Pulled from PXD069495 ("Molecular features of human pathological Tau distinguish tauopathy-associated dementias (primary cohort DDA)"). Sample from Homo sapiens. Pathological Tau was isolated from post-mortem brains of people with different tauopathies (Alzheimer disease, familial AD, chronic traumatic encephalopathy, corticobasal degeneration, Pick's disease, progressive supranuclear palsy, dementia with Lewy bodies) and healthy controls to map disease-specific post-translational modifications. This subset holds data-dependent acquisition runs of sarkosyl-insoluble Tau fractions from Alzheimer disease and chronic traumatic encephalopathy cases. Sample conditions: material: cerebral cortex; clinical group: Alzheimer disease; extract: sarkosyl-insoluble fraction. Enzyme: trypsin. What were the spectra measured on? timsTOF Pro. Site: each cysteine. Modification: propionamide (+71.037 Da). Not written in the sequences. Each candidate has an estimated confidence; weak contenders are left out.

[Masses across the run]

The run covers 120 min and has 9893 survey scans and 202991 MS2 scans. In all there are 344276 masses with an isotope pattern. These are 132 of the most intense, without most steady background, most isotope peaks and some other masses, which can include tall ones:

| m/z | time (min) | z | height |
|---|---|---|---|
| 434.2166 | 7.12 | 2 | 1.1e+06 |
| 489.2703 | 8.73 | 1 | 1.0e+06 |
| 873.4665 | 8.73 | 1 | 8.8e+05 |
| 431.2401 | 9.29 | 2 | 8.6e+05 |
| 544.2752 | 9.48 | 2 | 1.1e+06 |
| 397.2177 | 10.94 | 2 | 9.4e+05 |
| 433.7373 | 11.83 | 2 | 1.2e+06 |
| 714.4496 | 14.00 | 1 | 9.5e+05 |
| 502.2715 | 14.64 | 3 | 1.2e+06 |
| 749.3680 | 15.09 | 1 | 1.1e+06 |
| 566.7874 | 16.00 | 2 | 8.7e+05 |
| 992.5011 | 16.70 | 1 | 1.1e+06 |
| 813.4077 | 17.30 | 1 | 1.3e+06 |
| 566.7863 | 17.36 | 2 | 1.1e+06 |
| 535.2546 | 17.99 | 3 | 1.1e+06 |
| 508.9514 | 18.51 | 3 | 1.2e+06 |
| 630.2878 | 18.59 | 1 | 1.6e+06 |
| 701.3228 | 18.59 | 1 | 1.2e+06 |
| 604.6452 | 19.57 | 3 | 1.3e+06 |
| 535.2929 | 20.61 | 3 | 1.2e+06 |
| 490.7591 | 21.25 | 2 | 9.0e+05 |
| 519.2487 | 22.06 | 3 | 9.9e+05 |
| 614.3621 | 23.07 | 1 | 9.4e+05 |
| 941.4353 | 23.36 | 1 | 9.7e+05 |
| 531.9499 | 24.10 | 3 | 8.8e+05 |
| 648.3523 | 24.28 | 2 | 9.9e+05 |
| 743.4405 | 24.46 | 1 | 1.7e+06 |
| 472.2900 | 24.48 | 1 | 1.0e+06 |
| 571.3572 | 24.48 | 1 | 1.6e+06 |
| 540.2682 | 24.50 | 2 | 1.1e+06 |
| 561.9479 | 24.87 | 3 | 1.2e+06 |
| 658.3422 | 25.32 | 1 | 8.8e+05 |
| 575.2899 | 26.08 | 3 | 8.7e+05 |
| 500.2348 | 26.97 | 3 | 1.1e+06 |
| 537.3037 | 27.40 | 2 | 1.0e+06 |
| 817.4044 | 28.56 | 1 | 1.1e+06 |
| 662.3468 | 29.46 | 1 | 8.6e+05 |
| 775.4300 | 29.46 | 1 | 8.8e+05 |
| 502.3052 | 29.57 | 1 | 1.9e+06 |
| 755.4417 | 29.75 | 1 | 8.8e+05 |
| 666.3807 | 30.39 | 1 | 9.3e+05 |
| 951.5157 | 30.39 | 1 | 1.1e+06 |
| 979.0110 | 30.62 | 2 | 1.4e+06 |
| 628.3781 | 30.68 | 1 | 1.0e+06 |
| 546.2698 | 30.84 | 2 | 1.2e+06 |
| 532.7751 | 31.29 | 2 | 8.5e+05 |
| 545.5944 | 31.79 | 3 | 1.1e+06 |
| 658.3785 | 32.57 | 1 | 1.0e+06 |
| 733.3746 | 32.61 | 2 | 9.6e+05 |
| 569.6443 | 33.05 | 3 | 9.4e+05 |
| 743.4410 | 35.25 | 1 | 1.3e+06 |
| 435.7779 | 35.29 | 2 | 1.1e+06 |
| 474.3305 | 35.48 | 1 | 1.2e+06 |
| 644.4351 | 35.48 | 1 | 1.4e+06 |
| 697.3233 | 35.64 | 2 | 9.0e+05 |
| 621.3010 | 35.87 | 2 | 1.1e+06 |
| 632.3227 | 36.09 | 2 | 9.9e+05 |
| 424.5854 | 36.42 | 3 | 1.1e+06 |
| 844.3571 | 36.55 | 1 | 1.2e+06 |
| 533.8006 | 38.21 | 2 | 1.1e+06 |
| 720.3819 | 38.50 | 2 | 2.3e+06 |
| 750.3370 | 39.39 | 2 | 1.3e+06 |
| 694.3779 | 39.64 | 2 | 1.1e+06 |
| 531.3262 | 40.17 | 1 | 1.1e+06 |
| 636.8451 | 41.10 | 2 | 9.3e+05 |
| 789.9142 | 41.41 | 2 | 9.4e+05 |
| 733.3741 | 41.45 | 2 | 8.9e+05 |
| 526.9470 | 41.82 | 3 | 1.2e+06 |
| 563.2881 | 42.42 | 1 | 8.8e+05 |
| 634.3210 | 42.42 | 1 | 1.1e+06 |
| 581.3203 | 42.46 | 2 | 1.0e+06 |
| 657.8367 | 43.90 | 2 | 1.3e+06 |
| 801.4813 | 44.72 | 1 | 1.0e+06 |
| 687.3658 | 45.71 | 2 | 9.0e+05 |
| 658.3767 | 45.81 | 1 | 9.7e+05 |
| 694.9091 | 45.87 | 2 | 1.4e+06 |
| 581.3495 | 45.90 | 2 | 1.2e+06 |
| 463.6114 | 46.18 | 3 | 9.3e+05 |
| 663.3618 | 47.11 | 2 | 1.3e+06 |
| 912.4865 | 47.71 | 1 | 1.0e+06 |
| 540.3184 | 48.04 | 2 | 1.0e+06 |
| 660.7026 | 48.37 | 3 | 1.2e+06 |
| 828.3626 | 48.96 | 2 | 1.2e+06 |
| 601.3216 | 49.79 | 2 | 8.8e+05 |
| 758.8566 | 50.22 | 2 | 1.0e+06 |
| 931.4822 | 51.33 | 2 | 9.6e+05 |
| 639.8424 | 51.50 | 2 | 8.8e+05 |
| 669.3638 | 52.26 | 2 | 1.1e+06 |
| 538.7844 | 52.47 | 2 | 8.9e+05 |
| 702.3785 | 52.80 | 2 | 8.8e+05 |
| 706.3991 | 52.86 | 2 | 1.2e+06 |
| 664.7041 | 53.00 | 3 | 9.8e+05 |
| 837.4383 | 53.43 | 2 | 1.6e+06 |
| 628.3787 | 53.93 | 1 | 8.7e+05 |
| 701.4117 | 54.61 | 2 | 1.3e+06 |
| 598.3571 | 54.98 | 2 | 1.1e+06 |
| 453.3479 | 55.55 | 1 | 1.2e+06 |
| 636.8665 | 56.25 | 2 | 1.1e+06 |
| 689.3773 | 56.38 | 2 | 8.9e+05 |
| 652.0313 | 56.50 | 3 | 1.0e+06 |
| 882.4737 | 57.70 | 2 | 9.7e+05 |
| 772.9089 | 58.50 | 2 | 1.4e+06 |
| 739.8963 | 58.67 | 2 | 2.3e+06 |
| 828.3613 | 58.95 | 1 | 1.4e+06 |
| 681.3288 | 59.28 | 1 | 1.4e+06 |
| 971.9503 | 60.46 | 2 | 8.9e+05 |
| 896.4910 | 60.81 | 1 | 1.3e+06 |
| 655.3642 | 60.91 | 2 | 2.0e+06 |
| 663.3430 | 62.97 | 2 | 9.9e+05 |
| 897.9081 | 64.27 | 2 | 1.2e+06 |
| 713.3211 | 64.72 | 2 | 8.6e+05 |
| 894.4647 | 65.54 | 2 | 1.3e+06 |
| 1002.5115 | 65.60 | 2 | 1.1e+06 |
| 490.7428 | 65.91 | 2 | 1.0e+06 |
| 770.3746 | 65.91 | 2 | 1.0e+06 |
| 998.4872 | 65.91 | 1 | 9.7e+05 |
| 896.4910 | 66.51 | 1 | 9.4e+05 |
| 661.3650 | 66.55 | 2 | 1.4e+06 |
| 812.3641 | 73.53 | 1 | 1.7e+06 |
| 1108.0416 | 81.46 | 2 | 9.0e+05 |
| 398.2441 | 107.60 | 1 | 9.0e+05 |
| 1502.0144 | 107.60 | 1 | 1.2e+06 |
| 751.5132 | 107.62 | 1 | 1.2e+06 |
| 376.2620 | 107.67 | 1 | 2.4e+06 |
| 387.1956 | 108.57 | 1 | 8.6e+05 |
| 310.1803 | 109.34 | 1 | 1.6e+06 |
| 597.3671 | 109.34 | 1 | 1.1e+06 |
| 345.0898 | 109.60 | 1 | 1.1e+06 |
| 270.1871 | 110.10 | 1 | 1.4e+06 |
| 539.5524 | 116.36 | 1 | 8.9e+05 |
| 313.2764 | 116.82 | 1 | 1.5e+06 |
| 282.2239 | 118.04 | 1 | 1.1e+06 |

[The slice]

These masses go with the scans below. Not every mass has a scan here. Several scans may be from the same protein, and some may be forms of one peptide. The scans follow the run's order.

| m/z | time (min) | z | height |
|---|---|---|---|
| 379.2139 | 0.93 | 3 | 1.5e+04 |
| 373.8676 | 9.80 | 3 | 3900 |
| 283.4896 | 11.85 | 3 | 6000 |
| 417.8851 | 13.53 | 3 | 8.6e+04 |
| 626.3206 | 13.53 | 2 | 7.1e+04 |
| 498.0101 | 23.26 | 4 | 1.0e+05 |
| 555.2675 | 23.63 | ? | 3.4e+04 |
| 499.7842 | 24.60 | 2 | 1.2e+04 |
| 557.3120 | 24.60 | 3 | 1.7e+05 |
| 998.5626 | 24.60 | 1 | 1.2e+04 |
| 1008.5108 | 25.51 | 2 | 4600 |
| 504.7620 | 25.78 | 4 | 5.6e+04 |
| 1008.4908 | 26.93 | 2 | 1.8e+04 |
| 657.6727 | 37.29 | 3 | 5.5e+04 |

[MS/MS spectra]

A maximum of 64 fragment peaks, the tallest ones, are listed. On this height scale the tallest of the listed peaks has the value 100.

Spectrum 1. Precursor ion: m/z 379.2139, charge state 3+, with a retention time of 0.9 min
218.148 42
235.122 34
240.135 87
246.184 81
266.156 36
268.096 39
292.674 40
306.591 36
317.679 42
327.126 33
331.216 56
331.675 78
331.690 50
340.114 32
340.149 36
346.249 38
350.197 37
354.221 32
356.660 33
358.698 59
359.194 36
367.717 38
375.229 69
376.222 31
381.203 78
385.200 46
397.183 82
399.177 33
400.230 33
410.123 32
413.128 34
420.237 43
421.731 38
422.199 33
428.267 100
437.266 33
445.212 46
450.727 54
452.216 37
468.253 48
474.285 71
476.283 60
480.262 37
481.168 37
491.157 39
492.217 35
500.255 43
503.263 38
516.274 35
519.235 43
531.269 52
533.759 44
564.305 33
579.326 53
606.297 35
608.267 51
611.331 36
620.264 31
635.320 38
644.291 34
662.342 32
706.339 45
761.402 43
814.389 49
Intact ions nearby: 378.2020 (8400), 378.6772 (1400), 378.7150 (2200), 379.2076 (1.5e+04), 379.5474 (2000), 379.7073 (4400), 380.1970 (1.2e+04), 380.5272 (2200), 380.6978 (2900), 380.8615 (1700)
Fragment ions:
246.184 y(2) +VK
375.229 y(3) +E
474.285 y(4) +V
358.698 y(7)^2+ +GGQ
266.156 b(2) +HK
420.237 b(4) +PG
662.342 b(7) +GGQ
331.675 b(7)^2+
761.402 b(8) +V
381.203 b(8)^2+
292.674 y(5)-18^2+
516.274 b(6)-18
397.183 PGGGQ internal
Best candidate: HKPGGGQVEVK (prob. 85%)
From: Microtubule-associated protein tau (MAPT, P10636)

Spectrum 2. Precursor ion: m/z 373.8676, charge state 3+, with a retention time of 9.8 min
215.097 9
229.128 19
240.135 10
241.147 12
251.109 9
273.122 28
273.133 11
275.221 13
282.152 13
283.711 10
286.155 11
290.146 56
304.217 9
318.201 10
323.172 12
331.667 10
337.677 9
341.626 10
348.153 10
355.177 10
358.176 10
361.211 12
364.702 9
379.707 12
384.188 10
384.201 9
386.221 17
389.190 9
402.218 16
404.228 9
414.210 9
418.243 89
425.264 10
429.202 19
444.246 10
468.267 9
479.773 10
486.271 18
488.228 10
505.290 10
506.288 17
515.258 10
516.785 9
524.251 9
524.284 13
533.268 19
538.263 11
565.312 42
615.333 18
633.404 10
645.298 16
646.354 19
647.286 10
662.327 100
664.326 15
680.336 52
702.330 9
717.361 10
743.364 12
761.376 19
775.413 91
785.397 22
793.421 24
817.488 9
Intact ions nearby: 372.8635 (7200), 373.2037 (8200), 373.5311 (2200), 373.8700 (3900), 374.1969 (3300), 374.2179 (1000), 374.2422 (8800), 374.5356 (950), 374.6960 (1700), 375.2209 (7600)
Fragment ions: none made
Best candidate: unknown

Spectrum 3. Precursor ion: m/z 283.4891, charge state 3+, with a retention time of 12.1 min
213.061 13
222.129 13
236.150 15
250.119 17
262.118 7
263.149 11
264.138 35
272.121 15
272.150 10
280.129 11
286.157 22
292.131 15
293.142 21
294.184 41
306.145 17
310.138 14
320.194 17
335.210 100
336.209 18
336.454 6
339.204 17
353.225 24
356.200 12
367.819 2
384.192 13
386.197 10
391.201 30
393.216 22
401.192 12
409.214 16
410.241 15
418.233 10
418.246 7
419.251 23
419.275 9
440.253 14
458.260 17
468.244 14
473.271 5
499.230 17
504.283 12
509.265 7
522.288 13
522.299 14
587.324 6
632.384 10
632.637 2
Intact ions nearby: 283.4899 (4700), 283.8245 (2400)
Fragment ions:
294.184 y(2) +FK
409.214 y(3) +D
522.288 y(4) +L
440.253 b(4)
391.201 y(3)-18
504.283 y(4)-18
632.384 y(5)-18
310.138 b(3)-17
Best candidate: S[Dehydrated]EKLDFK (prob. 40%); SE[Dehydrated]KLDFK (prob. 25%); SEKLD[Dehydrated]FK (prob. 20%)
Same sequence; the site is what is uncertain.
From: Microtubule-associated protein tau (MAPT, P10636)

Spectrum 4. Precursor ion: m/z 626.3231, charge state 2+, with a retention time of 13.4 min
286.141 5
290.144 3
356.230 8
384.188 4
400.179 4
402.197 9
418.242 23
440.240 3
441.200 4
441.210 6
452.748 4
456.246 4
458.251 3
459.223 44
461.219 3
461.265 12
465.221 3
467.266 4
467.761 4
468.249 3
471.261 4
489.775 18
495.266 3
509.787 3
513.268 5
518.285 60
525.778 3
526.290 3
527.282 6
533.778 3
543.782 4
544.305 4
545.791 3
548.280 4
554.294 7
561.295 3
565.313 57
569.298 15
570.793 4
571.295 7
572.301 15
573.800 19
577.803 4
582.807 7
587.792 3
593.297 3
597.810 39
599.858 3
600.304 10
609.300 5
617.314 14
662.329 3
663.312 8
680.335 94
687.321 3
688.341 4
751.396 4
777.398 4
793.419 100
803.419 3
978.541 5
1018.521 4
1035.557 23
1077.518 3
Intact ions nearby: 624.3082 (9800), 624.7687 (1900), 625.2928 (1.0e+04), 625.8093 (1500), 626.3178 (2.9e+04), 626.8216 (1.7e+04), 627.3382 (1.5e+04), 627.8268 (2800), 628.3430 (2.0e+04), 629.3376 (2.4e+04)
Fragment ions:
290.144 y(2) +DR
418.242 y(3) +K
565.313 y(4) +F
680.335 y(5) +D
793.419 y(6) +L
1035.557 y(7) +K[GG]
518.285 y(7)^2+
582.807 y(8)^2+ +E
459.223 b(3) +SEK[GG]
572.301 b(4) +L
687.321 b(5) +D
1077.518 b(8) +FKD
548.280 y(4)-17
662.329 y(5)-18
663.312 y(5)-17
1018.521 y(7)-17
573.800 y(8)-18^2+
441.210 b(3)-18
554.294 b(4)-18
544.305 a(4)
617.314 p-18^2+
356.230 K[GG]L internal
Best candidate: SEK[GG]LDFKDR (prob. 90%)
From: Microtubule-associated protein tau (MAPT, P10636)

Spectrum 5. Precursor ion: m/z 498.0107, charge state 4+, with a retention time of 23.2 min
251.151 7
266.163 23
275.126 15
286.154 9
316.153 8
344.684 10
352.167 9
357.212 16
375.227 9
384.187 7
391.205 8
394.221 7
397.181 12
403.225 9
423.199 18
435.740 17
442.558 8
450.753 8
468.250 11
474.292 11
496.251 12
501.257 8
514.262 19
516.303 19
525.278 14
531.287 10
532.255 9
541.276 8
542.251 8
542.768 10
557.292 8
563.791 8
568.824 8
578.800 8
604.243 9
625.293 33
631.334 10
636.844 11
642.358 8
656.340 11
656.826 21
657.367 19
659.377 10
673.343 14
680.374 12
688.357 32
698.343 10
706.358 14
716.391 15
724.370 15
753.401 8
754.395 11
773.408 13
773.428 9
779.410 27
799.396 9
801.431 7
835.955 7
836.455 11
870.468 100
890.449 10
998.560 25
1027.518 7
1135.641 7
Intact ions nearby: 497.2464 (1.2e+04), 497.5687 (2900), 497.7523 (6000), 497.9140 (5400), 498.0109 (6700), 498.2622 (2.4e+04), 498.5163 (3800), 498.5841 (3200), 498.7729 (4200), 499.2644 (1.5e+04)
Fragment ions:
375.227 y(3) +EVK
474.292 y(4) +V
659.377 y(6) +GQ
716.391 y(7) +G
773.408 y(8) +G
870.468 y(9) +P
435.740 y(9)^2+
998.560 y(10) +K
1135.641 y(11) +H
636.844 y(12)^2+ +H
779.410 y(15)^2+ +GN[Deamidated]I
835.955 y(16)^2+ +L
604.243 b(6)
357.212 y(3)-18
642.358 y(6)-17
656.826 b(13)-18^2+
799.396 b(16)-17^2+
397.181 PGGGQ internal
423.199 GN[Deamidated]IH internal
496.251 PGGGQV internal
516.303 IHHK internal
836.455 y(16)^2+ iso1
Best candidate: CGSLGN[Deamidated]IHHKPGGGQVEVK (prob. 90%)
From: Microtubule-associated protein tau (MAPT, P10636)

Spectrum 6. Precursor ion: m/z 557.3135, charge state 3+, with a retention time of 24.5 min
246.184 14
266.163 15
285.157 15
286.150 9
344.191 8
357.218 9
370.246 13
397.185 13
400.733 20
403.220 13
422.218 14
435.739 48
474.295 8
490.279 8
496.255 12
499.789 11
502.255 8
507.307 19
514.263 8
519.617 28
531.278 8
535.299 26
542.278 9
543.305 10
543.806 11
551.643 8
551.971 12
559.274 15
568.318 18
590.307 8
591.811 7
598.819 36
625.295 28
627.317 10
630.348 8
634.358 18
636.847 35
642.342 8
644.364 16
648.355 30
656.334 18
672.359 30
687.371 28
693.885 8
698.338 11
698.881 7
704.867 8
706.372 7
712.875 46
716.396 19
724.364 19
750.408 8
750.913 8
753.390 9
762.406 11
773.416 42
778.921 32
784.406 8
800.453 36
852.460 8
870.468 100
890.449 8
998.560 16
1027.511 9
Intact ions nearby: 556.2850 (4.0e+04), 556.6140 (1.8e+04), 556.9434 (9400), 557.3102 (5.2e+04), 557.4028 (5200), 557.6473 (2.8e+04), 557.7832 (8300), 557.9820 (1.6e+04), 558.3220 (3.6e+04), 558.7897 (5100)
Relative to scan 1, the neutral mass is about 534.30 Da heavier. Recurring here: that scan's y(2) and y(4). Moved by the same mass, divided by the ion's charge: scan 1's b(2) to 800.453 (b(7) here), b(7)^2+ to 598.819 (b(12)^2+ here), b(8)^2+ to 648.355 (b(13)^2+ here).
Fragment ions:
246.184 y(2) +VK
474.295 y(4) +VE
716.396 y(7) +GGQ
773.416 y(8) +G
870.468 y(9) +P
435.739 y(9)^2+
998.560 y(10) +K
499.789 y(10)^2+
568.318 y(11)^2+ +H
636.847 y(12)^2+ +H
750.408 y(14)^2+ +NI
778.921 y(15)^2+ +G
519.617 y(15)^3+
285.157 b(3) +LGN
535.299 b(5) +IH
672.359 b(6) +H
800.453 b(7) +K
400.733 b(7)^2+
598.819 b(12)^2+
648.355 b(13)^2+ +V
712.875 b(14)^2+ +E
762.406 b(15)^2+ +V
357.218 y(3)-18
642.342 y(6)-17
852.460 y(9)-18
590.307 b(12)-17^2+
507.307 a(5)
644.364 a(6)
551.643 p-17^3+
266.163 HK internal
397.185 PGGGQ internal
403.220 HHK internal
422.218 GNIH internal
496.255 PGGGQV internal
502.255 NIHH internal
750.913 y(14)^2+ iso1
Best candidate: LGNIHHKPGGGQVEVK (prob. 99%)
From: Microtubule-associated protein tau (MAPT, P10636)

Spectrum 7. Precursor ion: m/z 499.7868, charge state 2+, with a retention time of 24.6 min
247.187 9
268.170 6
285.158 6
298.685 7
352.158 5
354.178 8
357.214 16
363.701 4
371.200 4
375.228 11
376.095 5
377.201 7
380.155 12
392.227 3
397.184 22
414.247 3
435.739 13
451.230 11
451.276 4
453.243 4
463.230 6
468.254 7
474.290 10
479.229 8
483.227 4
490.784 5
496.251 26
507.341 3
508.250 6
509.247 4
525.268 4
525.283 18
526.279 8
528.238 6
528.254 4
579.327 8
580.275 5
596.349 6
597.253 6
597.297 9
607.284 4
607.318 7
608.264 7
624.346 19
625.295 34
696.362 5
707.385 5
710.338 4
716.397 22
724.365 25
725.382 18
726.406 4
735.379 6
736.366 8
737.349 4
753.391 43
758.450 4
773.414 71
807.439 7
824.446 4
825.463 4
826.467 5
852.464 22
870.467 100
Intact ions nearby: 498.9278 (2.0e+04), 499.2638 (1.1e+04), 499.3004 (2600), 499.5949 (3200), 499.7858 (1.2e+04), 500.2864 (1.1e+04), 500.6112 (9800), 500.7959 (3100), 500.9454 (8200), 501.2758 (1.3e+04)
Compared with scan 1, this peptide measures about 137.06 Da lighter. Recurring here: that scan's y(3) and y(4). Moved by the same mass: scan 1's b(7) to 525.283 (b(6) here), b(8) to 624.346 (b(7) here).
Fragment ions:
375.228 y(3) +EVK
474.290 y(4) +V
716.397 y(7) +GGQ
773.414 y(8) +G
870.467 y(9) +P
435.739 y(9)^2+
525.283 b(6)
624.346 b(7) +V
753.391 b(8) +E
377.201 b(8)^2+
852.464 b(9) +V
357.214 y(3)-18
508.250 b(6)-17
607.318 b(7)-17
735.379 b(8)-18
736.366 b(8)-17
490.784 p-18^2+
285.158 GQV internal
397.184 PGGGQ internal
496.251 PGGGQV internal
Best candidate: KPGGGQVEVK (prob. 99%)
From: Microtubule-associated protein tau (MAPT, P10636)

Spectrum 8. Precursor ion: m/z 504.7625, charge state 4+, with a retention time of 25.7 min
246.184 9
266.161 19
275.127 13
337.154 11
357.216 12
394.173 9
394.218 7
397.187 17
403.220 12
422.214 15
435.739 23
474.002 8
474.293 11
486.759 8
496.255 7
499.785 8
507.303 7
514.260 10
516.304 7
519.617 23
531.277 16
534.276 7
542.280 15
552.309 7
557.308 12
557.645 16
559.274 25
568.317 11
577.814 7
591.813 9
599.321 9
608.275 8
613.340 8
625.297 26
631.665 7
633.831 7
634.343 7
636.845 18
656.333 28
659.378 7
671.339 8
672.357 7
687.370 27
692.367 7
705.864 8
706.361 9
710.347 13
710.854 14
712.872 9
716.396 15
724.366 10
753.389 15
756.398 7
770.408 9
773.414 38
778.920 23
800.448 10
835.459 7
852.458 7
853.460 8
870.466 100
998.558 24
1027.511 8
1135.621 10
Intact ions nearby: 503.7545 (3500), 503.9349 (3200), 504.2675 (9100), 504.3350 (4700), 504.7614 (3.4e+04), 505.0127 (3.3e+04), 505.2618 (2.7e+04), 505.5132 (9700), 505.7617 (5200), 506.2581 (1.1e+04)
Against scan 5, the neutral mass is about 27.01 Da heavier. Recurring here: scan 5's y(6), y(7), y(8), y(9), y(9)^2+, y(10), y(11) and y(12)^2+.
Fragment ions:
246.184 y(2) +VK
474.293 y(4) +VE
659.378 y(6) +GQ
716.396 y(7) +G
773.414 y(8) +G
870.466 y(9) +P
435.739 y(9)^2+
998.558 y(10) +K
499.785 y(10)^2+
1135.621 y(11) +H
568.317 y(11)^2+
636.845 y(12)^2+ +H
778.920 y(15)^2+ +GNI
519.617 y(15)^3+
835.459 y(16)^2+ +L
557.308 y(16)^3+
357.216 y(3)-18
756.398 y(8)-17
852.458 y(9)-18
770.408 y(15)-17^2+
266.161 HK internal
275.127 HH internal
403.220 HHK internal
422.214 GNIH internal
496.255 PGGGQV internal
516.304 IHHK internal
557.645 y(16)^3+ iso1
Best candidate: [Formyl]-CGSLGNIHHKPGGGQVEVK (prob. 55%); CGS[Formyl]LGNIHHKPGGGQVEVK (prob. 30%)
Same sequence; the site is what is uncertain.
From: Microtubule-associated protein tau (MAPT, P10636)

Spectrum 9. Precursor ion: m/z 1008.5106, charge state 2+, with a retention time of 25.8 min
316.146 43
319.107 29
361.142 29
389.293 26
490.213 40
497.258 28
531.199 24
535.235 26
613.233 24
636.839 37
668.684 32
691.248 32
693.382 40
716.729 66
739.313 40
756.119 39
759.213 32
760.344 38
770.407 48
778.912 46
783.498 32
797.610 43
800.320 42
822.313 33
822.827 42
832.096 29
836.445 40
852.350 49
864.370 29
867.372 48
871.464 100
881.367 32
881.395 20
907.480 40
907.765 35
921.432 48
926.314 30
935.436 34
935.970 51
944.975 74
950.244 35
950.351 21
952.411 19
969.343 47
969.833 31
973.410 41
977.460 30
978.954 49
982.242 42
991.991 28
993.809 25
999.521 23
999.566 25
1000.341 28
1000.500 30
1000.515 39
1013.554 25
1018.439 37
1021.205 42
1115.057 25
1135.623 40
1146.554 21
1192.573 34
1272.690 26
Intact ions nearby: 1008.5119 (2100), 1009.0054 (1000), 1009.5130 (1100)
Fragment ions:
1135.623 y(11)
1272.690 y(12) +H
636.839 y(12)^2+
693.382 y(13)^2+ +I
778.912 y(15)^2+ +GN
907.480 y(18)^2+ +GSL
881.395 b(8)
1018.439 b(9) +H
1146.554 b(10) +K
935.436 b(18)^2+
770.407 y(15)-17^2+
613.233 b(6)-18
864.370 b(8)-17
319.107 a(3)
999.521 p-18^2+
Best candidate: [Formyl]-CGSLGNIHHKPGGGQVEVK (prob. 20%); CGS[Formyl]LGNIHHKPGGGQVEVK (prob. 10%)
Same sequence; the site is what is uncertain.
From: Microtubule-associated protein tau (MAPT, P10636), if the peptide is right

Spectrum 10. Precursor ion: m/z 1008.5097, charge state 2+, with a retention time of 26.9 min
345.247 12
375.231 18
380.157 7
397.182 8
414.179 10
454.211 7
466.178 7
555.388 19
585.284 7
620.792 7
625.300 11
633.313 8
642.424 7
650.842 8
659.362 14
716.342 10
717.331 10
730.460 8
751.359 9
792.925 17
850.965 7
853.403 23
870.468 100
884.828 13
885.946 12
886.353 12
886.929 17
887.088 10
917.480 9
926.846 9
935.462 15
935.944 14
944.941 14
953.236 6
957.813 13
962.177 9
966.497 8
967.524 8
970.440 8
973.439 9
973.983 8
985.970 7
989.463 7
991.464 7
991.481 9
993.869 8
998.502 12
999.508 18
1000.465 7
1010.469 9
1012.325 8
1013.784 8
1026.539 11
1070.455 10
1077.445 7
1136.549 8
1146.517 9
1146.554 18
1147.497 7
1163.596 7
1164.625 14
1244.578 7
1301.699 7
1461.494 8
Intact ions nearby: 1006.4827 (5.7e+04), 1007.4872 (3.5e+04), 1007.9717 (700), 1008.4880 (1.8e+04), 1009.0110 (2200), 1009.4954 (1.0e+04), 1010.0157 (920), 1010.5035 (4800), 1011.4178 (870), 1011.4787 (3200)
Fragment ions:
375.231 y(3) +EVK
659.362 y(6) +GQV
870.468 y(9) +PGG
1026.539 y(10) +K[Formyl]
1163.596 y(11) +H
650.842 y(12)^2+ +H
792.925 y(15)^2+ +GNI
716.342 b(7)
853.403 b(8) +H
1146.554 b(10) +HK[Formyl]
935.462 b(18)^2+
414.179 b(4)-18
973.439 b(9)-17
999.508 p-18^2+
397.182 PGGGQ internal
Best candidate: CGSLGNIHHK[Formyl]PGGGQVEVK (prob. 40%)
From: Microtubule-associated protein tau (MAPT, P10636), if the peptide is right

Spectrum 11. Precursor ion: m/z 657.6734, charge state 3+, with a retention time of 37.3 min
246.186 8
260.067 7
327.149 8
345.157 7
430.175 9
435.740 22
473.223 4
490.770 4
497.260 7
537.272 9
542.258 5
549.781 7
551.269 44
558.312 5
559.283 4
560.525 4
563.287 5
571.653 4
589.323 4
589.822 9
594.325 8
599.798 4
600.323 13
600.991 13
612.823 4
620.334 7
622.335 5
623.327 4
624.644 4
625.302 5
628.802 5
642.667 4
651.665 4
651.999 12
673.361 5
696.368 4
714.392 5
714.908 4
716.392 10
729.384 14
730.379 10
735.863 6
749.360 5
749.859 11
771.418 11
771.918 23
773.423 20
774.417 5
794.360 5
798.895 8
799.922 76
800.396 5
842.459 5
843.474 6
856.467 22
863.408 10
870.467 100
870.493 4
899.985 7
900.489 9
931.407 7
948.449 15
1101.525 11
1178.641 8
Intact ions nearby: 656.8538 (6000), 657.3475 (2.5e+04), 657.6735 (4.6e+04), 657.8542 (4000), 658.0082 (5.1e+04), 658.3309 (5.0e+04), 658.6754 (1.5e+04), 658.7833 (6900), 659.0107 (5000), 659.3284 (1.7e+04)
Fragment ions:
246.186 y(2) +VK
716.392 y(7)
773.423 y(8) +G
870.467 y(9) +P
435.740 y(9)^2+
1101.525 b(10)
551.269 b(10)^2+
599.798 b(11)^2+ +P
749.360 b(15)^2+
798.895 b(16)^2+ +V
863.408 b(17)^2+ +E
490.770 y(10)-18^2+
542.258 b(10)-18^2+
651.665 p-18^3+
651.999 p-17^3+
Best candidate: CGSLGN[Ammonia-loss]IHHKPGGGQVEVK (prob. 30%)
From: Microtubule-associated protein tau (MAPT, P10636), if the peptide is right

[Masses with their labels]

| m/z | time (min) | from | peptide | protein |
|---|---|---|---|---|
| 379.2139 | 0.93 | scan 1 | HKPGGGQVEVK | MAPT |
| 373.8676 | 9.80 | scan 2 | unassigned | - |
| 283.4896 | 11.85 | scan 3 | S[Dehydrated]EKLDFK (site uncertain) | MAPT |
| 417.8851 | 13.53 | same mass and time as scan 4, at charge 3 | SEK[GG]LDFKDR | MAPT |
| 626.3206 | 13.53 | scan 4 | SEK[GG]LDFKDR | MAPT |
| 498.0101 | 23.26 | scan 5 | CGSLGN[Deamidated]IHHKPGGGQVEVK | MAPT |
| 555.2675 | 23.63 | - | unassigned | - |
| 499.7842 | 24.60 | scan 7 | KPGGGQVEVK | MAPT |
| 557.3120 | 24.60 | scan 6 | LGNIHHKPGGGQVEVK | MAPT |
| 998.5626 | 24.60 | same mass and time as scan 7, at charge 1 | KPGGGQVEVK | MAPT |
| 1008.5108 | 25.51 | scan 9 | [Formyl]-CGSLGNIHHKPGGGQVEVK (only a guess) | MAPT, if the peptide is right |
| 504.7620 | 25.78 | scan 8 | [Formyl]-CGSLGNIHHKPGGGQVEVK (site uncertain) | MAPT |
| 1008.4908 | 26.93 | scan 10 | CGSLGNIHHK[Formyl]PGGGQVEVK (only a guess) | MAPT, if the peptide is right |
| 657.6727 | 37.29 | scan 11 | CGSLGN[Ammonia-loss]IHHKPGGGQVEVK (only a guess) | MAPT, if the peptide is right |

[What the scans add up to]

- Scans 1, 3, 4, 5, 6, 7 and 8: 6 peptides of Microtubule-associated protein tau (MAPT, P10636). These scans cover residues 639-666 of its 758 residues. Scans 9, 10 and 11 may belong here too.